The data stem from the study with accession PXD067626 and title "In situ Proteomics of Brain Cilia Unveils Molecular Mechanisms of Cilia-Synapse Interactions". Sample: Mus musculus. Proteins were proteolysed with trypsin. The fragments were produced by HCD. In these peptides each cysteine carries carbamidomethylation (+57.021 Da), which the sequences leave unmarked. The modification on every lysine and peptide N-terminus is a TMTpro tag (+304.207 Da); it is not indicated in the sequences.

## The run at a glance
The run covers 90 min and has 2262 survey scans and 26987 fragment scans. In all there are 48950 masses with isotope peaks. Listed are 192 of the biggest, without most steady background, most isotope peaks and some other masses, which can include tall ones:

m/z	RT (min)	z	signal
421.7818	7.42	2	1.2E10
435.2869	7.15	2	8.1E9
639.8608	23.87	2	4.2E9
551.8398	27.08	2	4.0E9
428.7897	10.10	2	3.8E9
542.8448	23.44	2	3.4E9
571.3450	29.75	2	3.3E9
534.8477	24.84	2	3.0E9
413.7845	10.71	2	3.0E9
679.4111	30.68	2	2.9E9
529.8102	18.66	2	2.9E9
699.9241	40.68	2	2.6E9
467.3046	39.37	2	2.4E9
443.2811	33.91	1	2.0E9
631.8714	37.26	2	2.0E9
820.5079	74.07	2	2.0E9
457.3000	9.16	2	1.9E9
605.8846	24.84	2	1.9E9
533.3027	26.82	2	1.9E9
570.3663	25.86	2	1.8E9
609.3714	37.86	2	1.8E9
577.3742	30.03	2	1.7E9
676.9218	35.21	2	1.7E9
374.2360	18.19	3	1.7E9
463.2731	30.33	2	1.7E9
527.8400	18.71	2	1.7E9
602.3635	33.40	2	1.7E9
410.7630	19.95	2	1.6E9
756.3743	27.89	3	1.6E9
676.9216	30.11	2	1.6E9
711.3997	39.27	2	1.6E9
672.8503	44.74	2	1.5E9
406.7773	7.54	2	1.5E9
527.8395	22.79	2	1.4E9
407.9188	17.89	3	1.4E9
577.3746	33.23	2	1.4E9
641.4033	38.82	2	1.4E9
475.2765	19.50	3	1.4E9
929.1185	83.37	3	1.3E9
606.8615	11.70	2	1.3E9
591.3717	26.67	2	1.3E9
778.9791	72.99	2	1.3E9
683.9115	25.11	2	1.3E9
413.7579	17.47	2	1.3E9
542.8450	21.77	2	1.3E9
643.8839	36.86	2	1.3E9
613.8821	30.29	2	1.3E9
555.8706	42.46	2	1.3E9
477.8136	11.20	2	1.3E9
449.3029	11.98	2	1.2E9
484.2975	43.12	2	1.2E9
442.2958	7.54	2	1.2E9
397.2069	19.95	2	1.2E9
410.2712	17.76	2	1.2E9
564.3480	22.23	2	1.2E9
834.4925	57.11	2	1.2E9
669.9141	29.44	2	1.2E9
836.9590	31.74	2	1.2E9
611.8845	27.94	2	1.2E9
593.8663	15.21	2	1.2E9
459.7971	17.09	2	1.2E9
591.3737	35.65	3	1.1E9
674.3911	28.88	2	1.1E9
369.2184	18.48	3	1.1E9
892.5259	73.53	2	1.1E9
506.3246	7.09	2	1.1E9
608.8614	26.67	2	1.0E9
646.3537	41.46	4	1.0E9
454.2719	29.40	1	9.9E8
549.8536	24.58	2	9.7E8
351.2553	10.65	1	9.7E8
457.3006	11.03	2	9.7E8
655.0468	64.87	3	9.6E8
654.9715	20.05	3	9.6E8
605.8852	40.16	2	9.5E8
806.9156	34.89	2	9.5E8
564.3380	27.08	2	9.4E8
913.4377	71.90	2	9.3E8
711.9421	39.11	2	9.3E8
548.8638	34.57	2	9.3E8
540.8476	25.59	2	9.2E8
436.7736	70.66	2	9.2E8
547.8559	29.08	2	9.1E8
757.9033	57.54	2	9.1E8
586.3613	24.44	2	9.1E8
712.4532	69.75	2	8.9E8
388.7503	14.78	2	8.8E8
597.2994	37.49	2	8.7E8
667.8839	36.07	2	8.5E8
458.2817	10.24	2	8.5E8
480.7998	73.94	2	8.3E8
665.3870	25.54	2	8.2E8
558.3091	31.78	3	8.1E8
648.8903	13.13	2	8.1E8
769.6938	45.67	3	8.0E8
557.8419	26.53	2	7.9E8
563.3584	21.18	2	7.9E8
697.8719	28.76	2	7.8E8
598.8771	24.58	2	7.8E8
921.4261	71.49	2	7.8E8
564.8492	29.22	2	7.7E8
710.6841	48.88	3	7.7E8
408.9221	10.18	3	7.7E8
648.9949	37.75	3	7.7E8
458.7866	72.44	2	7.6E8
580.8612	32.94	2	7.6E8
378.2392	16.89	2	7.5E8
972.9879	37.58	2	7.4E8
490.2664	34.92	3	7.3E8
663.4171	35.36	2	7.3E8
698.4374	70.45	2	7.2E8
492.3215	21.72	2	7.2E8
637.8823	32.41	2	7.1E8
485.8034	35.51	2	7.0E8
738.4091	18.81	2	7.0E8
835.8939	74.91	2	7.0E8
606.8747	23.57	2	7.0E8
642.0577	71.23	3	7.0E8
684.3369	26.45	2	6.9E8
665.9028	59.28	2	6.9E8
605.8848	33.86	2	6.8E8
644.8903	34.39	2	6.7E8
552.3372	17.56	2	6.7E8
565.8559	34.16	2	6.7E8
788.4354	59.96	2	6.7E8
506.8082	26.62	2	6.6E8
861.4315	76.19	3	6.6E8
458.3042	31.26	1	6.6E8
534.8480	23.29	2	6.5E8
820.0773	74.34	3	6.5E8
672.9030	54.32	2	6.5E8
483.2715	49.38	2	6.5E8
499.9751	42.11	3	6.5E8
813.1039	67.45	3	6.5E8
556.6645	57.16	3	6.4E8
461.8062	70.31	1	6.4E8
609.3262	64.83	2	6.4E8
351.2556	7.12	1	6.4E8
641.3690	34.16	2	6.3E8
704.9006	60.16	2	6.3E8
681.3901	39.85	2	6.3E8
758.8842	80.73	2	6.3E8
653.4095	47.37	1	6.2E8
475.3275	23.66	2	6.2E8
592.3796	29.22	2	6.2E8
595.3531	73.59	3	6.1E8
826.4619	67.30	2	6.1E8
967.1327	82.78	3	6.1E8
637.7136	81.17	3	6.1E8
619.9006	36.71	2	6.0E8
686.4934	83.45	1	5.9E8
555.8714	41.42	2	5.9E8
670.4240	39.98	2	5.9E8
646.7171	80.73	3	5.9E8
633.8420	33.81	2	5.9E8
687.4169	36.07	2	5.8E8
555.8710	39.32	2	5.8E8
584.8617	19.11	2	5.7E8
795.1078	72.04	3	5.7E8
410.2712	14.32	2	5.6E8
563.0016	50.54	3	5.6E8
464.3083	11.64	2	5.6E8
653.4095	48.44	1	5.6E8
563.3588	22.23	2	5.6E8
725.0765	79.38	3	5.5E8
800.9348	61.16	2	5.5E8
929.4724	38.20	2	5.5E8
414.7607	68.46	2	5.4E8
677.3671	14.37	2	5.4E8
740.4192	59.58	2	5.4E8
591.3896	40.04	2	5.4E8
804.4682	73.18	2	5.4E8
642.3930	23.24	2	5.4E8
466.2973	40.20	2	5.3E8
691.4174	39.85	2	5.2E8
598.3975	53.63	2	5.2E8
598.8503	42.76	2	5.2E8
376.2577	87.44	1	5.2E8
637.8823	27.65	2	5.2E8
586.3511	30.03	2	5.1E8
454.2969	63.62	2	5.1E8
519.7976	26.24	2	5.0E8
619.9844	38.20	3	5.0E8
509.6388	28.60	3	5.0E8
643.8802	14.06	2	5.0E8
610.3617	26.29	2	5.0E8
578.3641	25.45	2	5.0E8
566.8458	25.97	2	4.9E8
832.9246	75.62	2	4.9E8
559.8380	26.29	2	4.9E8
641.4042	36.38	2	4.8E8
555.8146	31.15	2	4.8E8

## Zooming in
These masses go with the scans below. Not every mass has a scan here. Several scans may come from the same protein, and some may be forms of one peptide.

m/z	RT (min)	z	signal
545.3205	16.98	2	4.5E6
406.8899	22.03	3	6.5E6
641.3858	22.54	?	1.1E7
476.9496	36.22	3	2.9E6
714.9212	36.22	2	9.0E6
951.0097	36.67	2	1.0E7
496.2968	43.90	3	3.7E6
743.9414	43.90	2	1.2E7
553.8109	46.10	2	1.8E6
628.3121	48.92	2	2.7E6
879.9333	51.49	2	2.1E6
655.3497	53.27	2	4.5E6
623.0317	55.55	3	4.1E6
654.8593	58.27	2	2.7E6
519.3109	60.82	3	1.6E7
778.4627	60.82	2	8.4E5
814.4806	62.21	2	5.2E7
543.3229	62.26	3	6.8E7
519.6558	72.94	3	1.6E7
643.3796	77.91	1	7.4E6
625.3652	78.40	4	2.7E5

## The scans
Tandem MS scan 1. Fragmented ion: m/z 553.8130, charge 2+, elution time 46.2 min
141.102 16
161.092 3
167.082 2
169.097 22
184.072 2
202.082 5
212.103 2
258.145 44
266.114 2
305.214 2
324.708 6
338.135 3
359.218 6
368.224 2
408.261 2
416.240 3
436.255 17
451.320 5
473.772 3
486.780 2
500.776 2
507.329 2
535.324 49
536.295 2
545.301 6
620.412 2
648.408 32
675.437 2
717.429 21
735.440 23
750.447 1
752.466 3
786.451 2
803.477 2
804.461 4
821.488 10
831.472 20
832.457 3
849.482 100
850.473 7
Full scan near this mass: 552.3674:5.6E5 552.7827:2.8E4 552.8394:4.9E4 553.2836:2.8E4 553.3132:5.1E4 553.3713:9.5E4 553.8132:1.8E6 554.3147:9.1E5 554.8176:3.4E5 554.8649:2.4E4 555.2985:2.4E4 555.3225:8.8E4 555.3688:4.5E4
Matched peaks: b5+ at 849.48, b2+ at 535.32, y3+ at 258.15, b3+ at 648.41, b4+ at 735.44, PA internal at 169.10, b4-H2O+ at 717.43, b5-H2O+ at 831.47, b1+ at 436.26, PA-CO internal at 141.10, a5+ at 821.49, parent-NH3++ at 545.30, SN internal at 202.08, b5-NH3+ at 832.46, y2+ at 161.09, a2+ at 507.33, NP internal at 212.10, a3+ at 620.41, tag ion at 305.21, SN-H2O internal at 184.07, a1+ at 408.26
Best hit: MVISNPAA (confident)
Protein: Glutamate decarboxylase 2 (Gad2, P48320) (or a close relative)

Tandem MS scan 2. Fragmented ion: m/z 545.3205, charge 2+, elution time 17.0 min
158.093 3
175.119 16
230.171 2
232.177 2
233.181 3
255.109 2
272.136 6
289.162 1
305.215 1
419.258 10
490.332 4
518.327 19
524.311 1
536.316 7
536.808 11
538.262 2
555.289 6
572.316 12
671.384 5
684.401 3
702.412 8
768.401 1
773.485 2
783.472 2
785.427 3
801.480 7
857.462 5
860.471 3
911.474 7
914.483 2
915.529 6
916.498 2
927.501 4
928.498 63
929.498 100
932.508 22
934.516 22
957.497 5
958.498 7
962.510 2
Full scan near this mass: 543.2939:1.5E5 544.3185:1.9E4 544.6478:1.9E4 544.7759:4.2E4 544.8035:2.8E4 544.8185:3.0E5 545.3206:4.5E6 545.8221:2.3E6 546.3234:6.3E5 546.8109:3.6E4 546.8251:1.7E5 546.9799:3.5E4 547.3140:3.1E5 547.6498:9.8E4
Matched peaks: b2+ at 518.33, y1+ at 175.12, y5+ at 572.32, parent-NH3++ at 536.81, b1+ at 419.26, b4+ at 702.41, parent-H2O++ at 536.32, b5+ at 801.48, b6+ at 915.53, y5-NH3+ at 555.29, y2-NH3+ at 272.14, y6+ at 671.38, a2+ at 490.33, b4-H2O+ at 684.40, y1-NH3+ at 158.09, a5+ at 773.49, b5-H2O+ at 783.47, y2+ at 289.16, tag ion at 305.22
Best hit: NVPSVNR (confident)
Protein: Protein FAM91A1 (Fam91a1, Q3UVG3)

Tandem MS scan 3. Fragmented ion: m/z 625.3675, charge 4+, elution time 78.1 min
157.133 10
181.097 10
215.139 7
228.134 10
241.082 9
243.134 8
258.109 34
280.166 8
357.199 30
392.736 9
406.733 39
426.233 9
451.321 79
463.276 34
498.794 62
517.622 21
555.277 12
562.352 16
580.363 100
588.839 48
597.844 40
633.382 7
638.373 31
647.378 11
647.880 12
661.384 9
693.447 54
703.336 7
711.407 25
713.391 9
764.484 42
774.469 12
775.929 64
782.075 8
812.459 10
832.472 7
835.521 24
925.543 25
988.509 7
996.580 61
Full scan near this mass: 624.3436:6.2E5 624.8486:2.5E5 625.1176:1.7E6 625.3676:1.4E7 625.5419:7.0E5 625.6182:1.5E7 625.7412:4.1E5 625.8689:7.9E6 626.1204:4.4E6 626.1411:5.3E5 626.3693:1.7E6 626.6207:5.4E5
Matched peaks: y2+ at 580.36, y1+ at 451.32, b12++ at 775.93, b7++ at 498.79, b7+ at 996.58, y3+ at 693.45, b9-H2O++ at 588.84, y4+ at 764.48, b9++ at 597.84, b5++ at 406.73, QE internal at 258.11, b6++ at 463.28, b10-H2O++ at 638.37, b4++ at 357.20, b6+ at 925.54, b11++ at 711.41, y5+ at 835.52, y2-H2O+ at 562.35, PTVQE internal at 555.28, b10++ isotope at 647.88, b10++ at 647.38, b5+ at 812.46, VQ internal at 228.13, b4+ at 713.39, PTVQ internal at 426.23, EL internal at 243.13, EL-CO internal at 215.14, b13++ at 832.47
Best hit: GHVDVLAPTVQELAALEK (confident)
Protein: ATP-dependent RNA helicase DDX1 (Ddx1, Q91VR5)

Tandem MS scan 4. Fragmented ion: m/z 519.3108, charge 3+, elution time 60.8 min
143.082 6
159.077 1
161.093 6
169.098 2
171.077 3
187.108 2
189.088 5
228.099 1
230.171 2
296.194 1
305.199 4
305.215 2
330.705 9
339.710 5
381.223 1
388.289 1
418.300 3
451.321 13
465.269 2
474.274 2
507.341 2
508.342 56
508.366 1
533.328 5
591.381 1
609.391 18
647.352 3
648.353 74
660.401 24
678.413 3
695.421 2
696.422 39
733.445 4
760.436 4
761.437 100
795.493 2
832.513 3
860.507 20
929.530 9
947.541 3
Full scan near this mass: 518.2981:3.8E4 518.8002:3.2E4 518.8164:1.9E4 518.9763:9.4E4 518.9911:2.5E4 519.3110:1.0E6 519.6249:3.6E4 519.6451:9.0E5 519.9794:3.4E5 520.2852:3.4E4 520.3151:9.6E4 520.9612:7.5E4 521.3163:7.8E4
Matched peaks: b4+ at 761.44, b3+ at 648.35, y2+ at 508.34, y4+ at 696.42, b5+ at 860.51, y3+ at 609.39, y1+ at 451.32, b6-H2O+ at 929.53, ST-CO internal at 161.09, ST internal at 189.09, b2+ at 533.33, y4-H2O++ at 339.71, a4+ at 733.45, y3++ at 305.20, b1+ at 418.30, ST-H2O internal at 171.08, b6+ at 947.54, a5+ at 832.51, y4-H2O+ at 678.41, VS-H2O internal at 169.10, VS internal at 187.11, tag ion at 305.22, y5+ at 795.49, y3-H2O++ at 296.19, TG internal at 159.08, y3-H2O+ at 591.38
Best hit: LDDLVSTGK (confident)
Protein: ATP-dependent RNA helicase DDX1 (Ddx1, Q91VR5)

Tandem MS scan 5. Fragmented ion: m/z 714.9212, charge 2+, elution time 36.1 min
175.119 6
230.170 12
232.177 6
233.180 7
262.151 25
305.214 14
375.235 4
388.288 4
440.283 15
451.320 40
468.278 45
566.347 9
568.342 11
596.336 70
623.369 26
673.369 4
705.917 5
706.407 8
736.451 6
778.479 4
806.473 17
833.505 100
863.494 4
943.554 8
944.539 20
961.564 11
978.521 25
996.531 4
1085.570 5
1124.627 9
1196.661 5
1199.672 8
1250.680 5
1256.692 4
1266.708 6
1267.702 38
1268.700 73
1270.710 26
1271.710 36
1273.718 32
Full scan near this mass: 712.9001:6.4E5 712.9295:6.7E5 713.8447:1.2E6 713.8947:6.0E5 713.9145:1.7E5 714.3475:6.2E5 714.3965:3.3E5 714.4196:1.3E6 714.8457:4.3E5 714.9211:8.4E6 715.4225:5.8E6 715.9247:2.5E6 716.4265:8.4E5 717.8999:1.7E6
Matched peaks: y5+ at 833.51, b2+ at 596.34, b1+ at 468.28, y1+ at 451.32, y3+ at 623.37, b6+ at 978.52, y6-NH3+ at 944.54, b4+ at 806.47, a1+ at 440.28, tag ion at 305.21, a2+ at 568.34, y6+ at 961.56, y2+ at 566.35, y6-H2O+ at 943.55, parent-NH3++ at 706.41, y4+ at 736.45, parent-H2O++ at 705.92, b5+ at 863.49, a4+ at 778.48
Best hit: YQPLGDK (confident)
Protein: Glutamate decarboxylase 2 (Gad2, P48320)

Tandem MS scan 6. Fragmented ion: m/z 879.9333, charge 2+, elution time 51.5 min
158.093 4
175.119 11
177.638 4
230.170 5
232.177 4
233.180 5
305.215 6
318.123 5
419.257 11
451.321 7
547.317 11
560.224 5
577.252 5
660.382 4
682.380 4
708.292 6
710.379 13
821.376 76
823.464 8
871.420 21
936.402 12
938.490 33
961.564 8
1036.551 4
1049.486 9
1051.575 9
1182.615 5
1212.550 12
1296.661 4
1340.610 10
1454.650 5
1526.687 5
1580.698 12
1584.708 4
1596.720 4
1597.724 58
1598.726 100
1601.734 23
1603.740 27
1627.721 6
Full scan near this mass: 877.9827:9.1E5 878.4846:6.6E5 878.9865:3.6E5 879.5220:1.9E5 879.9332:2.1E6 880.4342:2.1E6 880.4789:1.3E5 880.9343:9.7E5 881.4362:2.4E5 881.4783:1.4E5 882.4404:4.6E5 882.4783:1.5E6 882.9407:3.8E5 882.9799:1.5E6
Matched peaks: y6+ at 821.38, b5+ at 938.49, parent-NH3++ at 871.42, b3+ at 710.38, y7+ at 936.40, y9+ at 1212.55, b1+ at 419.26, b2+ at 547.32, y1+ at 175.12, y10+ at 1340.61, b6+ at 1051.58, y8+ at 1049.49, b4+ at 823.46, y5+ at 708.29, tag ion at 305.22, b7+ at 1182.62, y4+ at 577.25, y2-NH3+ at 318.12, y4-NH3+ at 560.22, a3+ at 682.38, b8+ at 1296.66, y1-NH3+ at 158.09
Best hit: NQYIDLMNQCR (confident)
Protein: Protein FAM91A1 (Fam91a1, Q3UVG3)

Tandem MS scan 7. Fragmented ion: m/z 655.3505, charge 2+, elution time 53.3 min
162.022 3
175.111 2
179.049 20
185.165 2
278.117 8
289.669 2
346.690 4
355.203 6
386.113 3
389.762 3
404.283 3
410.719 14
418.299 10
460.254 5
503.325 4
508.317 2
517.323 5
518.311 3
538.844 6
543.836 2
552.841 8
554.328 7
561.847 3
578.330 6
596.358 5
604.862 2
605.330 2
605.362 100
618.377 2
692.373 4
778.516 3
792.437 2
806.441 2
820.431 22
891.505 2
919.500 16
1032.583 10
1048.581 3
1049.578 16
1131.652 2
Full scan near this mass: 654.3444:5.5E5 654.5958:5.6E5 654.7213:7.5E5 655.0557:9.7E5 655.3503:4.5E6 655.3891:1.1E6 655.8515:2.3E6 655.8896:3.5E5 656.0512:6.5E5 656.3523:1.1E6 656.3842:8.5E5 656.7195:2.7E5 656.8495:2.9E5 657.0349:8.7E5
Matched peaks: b4+ at 820.43, y1+ at 179.05, b5+ at 919.50, b6+ at 1032.58, b1+ at 418.30, y2+ at 278.12, b2+ at 578.33, b3+ at 692.37, b7+ at 1131.65, a4+ at 792.44, a5+ at 891.51
Best hit: ICNQVLVC (confident)
Protein: Succinate--CoA ligase [ADP-forming] subunit beta, mitochondrial (Sucla2, Q9Z2I9)

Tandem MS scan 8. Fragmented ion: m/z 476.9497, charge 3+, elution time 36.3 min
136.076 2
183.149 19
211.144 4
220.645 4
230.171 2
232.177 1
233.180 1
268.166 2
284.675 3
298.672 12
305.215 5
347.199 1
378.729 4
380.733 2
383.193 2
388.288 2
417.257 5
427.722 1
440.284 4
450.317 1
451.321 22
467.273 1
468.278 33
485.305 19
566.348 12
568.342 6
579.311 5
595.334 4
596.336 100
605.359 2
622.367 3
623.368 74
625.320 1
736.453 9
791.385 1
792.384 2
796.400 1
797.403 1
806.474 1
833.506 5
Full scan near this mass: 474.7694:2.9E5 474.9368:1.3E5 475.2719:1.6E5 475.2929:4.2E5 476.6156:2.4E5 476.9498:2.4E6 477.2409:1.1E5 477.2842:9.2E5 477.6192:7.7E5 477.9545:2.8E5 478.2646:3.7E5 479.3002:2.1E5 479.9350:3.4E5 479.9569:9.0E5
The same neutral mass as scan 5, in a different charge state and at about the same time. Recurring here: that scan's b1+, b2+, b4+, y1+, y2+, y3+, y4+ and y5+.
Matched peaks: b2+ at 596.34, y3+ at 623.37, b1+ at 468.28, y1+ at 451.32, PL-CO internal at 183.15, y2+ at 566.35, y4+ at 736.45, a2+ at 568.34, tag ion at 305.22, b2-NH3+ at 579.31, y5++ at 417.26, y5+ at 833.51, a1+ at 440.28, PL internal at 211.14, Y immonium at 136.08, PLG internal at 268.17, PLGD internal at 383.19, y3-H2O+ at 605.36, b4+ at 806.47
Best hit: YQPLGDK (confident)
Protein: Glutamate decarboxylase 2 (Gad2, P48320)

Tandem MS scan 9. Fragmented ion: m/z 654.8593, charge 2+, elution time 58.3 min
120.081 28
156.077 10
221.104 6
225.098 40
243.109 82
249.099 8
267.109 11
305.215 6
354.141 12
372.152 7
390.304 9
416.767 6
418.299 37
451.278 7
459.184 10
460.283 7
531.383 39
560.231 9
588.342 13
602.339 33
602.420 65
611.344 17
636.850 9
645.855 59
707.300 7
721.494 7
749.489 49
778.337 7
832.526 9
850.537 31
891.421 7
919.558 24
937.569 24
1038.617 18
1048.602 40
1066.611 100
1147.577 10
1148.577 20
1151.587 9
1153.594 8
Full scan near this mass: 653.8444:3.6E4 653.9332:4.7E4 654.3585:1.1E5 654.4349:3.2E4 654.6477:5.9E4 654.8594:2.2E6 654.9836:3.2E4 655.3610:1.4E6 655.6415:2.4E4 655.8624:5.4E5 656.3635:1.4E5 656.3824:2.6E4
Matched peaks: b7+ at 1066.61, y2+ at 243.11, b3+ at 602.42, parent-H2O++ at 645.86, b4+ at 749.49, y2-H2O+ at 225.10, b7-H2O+ at 1048.60, b2+ at 531.38, b1+ at 418.30, b8++ at 602.34, b5+ at 850.54, F immonium at 120.08, b6+ at 937.57, b6-H2O+ at 919.56, a7+ at 1038.62, y3-H2O+ at 354.14, EH internal at 267.11, y4+ at 459.18, a1+ at 390.30, y5+ at 560.23, b5-H2O+ at 832.53, EH-H2O internal at 249.10, y3+ at 372.15, y7+ at 778.34, a4+ at 721.49, y6+ at 707.30, y8+ at 891.42, tag ion at 305.22
Best hit: LIAFTSEHS (confident)
Protein: Glutamate decarboxylase 2 (Gad2, P48320)

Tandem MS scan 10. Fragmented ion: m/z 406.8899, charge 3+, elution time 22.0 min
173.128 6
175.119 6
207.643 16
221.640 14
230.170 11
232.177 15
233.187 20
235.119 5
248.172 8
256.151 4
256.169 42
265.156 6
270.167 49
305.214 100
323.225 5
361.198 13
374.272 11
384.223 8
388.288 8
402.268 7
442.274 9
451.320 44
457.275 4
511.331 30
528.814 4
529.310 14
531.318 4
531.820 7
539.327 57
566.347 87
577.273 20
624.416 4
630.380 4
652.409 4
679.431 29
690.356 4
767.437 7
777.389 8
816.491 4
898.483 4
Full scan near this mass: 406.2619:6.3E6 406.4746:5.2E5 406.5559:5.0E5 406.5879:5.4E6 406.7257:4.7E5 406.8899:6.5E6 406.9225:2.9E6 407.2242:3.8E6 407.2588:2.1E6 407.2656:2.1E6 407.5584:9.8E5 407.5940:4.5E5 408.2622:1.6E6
Matched peaks: tag ion at 305.21, y4+ at 577.27, b1++ at 221.64, b2+ at 529.31, y2+ at 361.20, b1+ at 442.27, y6+ at 777.39, b2++ at 265.16, y1+ at 175.12, b2-H2O++ at 256.15, y5+ at 690.36
Best hit: HSISEWR (fairly confident)
Protein: Membrane-associated phosphatidylinositol transfer protein 2 (Pitpnm2, Q6ZPQ6)

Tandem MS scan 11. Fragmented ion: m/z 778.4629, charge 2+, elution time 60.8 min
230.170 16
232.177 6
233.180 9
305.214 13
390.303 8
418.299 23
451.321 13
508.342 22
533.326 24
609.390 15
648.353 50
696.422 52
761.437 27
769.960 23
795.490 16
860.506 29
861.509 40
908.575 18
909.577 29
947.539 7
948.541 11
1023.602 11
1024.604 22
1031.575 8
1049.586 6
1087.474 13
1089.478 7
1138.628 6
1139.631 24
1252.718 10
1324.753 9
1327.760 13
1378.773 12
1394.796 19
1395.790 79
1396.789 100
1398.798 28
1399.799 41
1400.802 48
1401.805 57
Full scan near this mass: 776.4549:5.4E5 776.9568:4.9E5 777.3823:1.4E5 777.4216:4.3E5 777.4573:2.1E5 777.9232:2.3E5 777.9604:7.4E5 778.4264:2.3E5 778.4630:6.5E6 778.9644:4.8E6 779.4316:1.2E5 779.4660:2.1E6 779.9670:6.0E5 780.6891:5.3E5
The same neutral mass as scan 4, at another charge and at about the same time. The peaks in common include scan 4's b4+, b5+, b6+, y1+, y2+, y3+, y4+ and y5+.
Matched peaks: y4+ at 696.42, b3+ at 648.35, b5+ at 860.51, b4+ at 761.44, b2+ at 533.33, b1+ at 418.30, y2+ at 508.34, y6+ at 908.58, y5+ at 795.49, y3+ at 609.39, tag ion at 305.21, y1+ at 451.32, y7+ at 1023.60, a1+ at 390.30, b6+ at 947.54, y8+ at 1138.63
Best hit: LDDLVSTGK (confident)
Protein: ATP-dependent RNA helicase DDX1 (Ddx1, Q91VR5)

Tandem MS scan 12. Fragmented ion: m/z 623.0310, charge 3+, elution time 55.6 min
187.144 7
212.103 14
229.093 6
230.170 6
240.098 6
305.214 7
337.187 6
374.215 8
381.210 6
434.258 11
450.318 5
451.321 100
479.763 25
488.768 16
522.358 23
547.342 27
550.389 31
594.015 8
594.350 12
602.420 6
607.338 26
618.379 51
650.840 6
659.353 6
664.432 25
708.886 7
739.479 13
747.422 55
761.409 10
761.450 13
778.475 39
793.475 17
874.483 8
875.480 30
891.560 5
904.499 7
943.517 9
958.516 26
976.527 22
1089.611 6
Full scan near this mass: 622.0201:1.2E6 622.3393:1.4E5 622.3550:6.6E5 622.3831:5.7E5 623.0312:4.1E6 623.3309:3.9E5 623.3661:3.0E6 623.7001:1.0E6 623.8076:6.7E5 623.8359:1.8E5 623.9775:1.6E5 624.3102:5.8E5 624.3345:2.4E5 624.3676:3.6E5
Matched peaks: y1+ at 451.32, b4+ at 747.42, b3+ at 618.38, y4+ at 778.48, y2+ at 550.39, b5+ at 875.48, b2+ at 547.34, b6-H2O+ at 958.52, y3+ at 664.43, b6+ at 976.53, y4-NH3+ at 761.45, b1+ at 434.26, tag ion at 305.21, NN internal at 229.09, b7+ at 1089.61, y5+ at 891.56
Best hit: ELAEQTLNNVK (confident)
Protein: ATP-dependent RNA helicase DDX1 (Ddx1, Q91VR5)

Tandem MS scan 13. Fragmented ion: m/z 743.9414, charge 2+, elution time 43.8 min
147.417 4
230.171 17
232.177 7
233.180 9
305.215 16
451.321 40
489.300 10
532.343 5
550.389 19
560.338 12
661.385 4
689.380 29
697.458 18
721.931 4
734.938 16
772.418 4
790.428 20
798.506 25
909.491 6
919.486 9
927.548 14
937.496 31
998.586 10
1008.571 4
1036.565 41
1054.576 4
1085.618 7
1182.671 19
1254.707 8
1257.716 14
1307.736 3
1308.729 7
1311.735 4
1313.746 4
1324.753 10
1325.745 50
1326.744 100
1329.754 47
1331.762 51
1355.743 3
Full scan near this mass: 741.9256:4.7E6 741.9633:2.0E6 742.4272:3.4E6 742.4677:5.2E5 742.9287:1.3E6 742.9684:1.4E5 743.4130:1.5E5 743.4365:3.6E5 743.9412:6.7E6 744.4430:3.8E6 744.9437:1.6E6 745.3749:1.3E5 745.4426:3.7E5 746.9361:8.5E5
Matched peaks: b7+ at 1036.57, y1+ at 451.32, b6+ at 937.50, b4+ at 689.38, y4+ at 798.51, b5+ at 790.43, y2+ at 550.39, y3+ at 697.46, parent-H2O++ at 734.94, tag ion at 305.22, y5+ at 927.55, b3+ at 560.34, b2+ at 489.30, y6+ at 998.59, b6-H2O+ at 919.49, y7+ at 1085.62, a3+ at 532.34, a7+ at 1008.57, a4+ at 661.39, b5-H2O+ at 772.42
Best hit: PSAETFVK (confident)
Protein: Very-long-chain 3-oxoacyl-CoA reductase (Hsd17b12, O70503)

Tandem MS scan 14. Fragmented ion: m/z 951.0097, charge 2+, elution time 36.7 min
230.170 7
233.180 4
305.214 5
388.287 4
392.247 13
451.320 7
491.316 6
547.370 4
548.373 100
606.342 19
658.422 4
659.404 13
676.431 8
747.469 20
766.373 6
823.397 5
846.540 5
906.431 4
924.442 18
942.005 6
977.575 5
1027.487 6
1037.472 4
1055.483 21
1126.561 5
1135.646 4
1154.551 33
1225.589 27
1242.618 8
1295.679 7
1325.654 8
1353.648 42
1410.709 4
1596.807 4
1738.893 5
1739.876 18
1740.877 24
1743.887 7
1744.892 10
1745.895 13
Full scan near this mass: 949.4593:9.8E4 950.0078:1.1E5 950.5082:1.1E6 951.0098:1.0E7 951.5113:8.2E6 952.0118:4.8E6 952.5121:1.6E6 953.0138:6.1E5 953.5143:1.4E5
Matched peaks: y2+ at 548.37, b10+ at 1353.65, b8+ at 1154.55, b9+ at 1225.59, b7+ at 1055.48, y4+ at 747.47, b3+ at 606.34, b6+ at 924.44, b1+ at 392.25, y3-NH3+ at 659.40, y3+ at 676.43, a10+ at 1325.65, y1+ at 451.32, y9+ at 1295.68, parent-H2O++ at 942.01, b4+ at 766.37, b2+ at 491.32, a7+ at 1027.49, b5+ at 823.40, y5+ at 846.54, y6+ at 977.58, a8+ at 1126.56, tag ion at 305.21, b7-H2O+ at 1037.47, b6-H2O+ at 906.43, y8+ at 1135.65, y3-H2O+ at 658.42, y10+ at 1410.71
Best hit: SVN[Deamidated]CGTMVAQPK (confident)
Protein: Septin (Septin7, E9Q1G8)

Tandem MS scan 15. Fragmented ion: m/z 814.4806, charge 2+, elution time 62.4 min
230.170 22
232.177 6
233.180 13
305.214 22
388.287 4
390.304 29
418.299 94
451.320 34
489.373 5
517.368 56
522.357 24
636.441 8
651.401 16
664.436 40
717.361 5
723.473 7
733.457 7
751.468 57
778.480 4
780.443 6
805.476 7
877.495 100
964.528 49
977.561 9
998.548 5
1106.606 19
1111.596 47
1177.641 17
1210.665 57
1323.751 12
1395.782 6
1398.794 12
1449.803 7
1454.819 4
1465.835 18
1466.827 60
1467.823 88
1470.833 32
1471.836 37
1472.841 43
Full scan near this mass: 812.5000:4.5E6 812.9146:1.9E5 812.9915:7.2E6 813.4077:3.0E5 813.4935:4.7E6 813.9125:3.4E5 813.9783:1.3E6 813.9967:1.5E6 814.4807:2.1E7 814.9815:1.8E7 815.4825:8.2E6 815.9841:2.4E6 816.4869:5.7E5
Matched peaks: y5+ at 877.50, b1+ at 418.30, b4+ at 751.47, y8+ at 1210.67, b2+ at 517.37, y6+ at 964.53, y7+ at 1111.60, b3+ at 664.44, y1+ at 451.32, a1+ at 390.30, y2+ at 522.36, tag ion at 305.21, b7+ at 1106.61, b8+ at 1177.64, y3+ at 651.40, b6+ at 977.56, a3+ at 636.44, parent-H2O++ at 805.48, a4+ at 723.47, b4-H2O+ at 733.46, y4+ at 780.44, a2+ at 489.37
Best hit: IVFSPEEAK (confident)
Protein: Succinate--CoA ligase [ADP-forming] subunit beta, mitochondrial (Sucla2, Q9Z2I9)

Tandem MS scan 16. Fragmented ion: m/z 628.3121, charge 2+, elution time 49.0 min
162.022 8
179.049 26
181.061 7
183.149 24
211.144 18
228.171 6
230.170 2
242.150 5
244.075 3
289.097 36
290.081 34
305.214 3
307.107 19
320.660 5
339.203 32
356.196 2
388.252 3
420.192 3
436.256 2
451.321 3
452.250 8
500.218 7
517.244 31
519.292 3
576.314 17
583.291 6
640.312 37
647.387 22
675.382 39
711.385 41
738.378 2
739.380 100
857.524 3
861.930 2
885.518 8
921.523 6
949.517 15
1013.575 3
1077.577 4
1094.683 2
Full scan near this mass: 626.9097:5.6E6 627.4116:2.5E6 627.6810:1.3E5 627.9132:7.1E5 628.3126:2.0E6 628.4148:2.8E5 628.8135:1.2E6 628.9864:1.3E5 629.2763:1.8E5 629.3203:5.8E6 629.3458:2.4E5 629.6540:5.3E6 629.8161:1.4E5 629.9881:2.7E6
Matched peaks: b4+ at 739.38, a4+ at 711.39, b4-CH4SO+ at 675.38, b3+ at 640.31, y2-H2O+ at 289.10, y2-NH3+ at 290.08, PLQ internal at 339.20, y4+ at 517.24, y1+ at 179.05, PL-CO internal at 183.15, y2+ at 307.11, PL internal at 211.14, b3-CH4SO+ at 576.31, b6+ at 949.52, b1+ at 452.25, b6-CH4SO+ at 885.52, y4-NH3+ at 500.22, b2+ at 583.29, a6+ at 921.52, LQ internal at 242.15, b7+ at 1077.58, y3+ at 420.19, tag ion at 305.21, b7-CH4SO+ at 1013.58, b2-CH4SO+ at 519.29
Best hit: M[Oxidation]MGVPLQC (leaning); alternatively MM[Oxidation]GVPLQC (doubtful)
Same sequence; the site is what is uncertain.
Protein: Glutamate decarboxylase 2 (Gad2, P48320)

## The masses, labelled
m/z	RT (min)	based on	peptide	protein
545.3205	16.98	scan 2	NVPSVNR	Fam91a1
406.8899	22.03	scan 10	HSISEWR	Pitpnm2
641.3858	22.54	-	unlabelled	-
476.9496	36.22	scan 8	YQPLGDK	Gad2
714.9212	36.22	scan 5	YQPLGDK	Gad2
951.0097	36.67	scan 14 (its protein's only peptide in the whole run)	SVN[Deamidated]CGTMVAQPK	Septin7 (rests on one peptide)
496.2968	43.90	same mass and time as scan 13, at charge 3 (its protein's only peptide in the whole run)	PSAETFVK	Hsd17b12 (rests on one peptide)
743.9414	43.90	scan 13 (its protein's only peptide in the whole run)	PSAETFVK	Hsd17b12 (rests on one peptide)
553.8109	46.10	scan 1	MVISNPAA	Gad2 (or a close relative)
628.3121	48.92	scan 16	M[Oxidation]MGVPLQC (site uncertain)	Gad2
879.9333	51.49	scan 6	NQYIDLMNQCR	Fam91a1
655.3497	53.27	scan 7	ICNQVLVC	Sucla2
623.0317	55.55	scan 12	ELAEQTLNNVK	Ddx1
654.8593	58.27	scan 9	LIAFTSEHS	Gad2
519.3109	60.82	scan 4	LDDLVSTGK	Ddx1
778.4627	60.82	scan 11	LDDLVSTGK	Ddx1
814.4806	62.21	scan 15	IVFSPEEAK	Sucla2
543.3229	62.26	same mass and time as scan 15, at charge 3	IVFSPEEAK	Sucla2
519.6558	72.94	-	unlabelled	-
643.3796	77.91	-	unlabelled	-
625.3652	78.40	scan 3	GHVDVLAPTVQELAALEK	Ddx1

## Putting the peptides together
- Scans 1, 5, 8, 9 and 16: 4 peptides of Glutamate decarboxylase 2 (Gad2, P48320). These scans cover residues 273-281, 397-404, 547-553 and 559-566 of its 585 residues. 1 of the peptides could also come from a close relative.
- Scans 2 and 6: 2 peptides of Protein FAM91A1 (Fam91a1, Q3UVG3). These scans cover residues 132-142 and 313-319 of its 837 residues.
- Scans 3, 4, 11 and 12: 3 peptides of ATP-dependent RNA helicase DDX1 (Ddx1, Q91VR5). These scans cover residues 297-307, 350-358 and 703-720 of its 740 residues.
- Scans 7 and 15: 2 peptides of Succinate--CoA ligase [ADP-forming] subunit beta, mitochondrial (Sucla2, Q9Z2I9). These scans cover residues 121-129 and 151-158 of its 463 residues.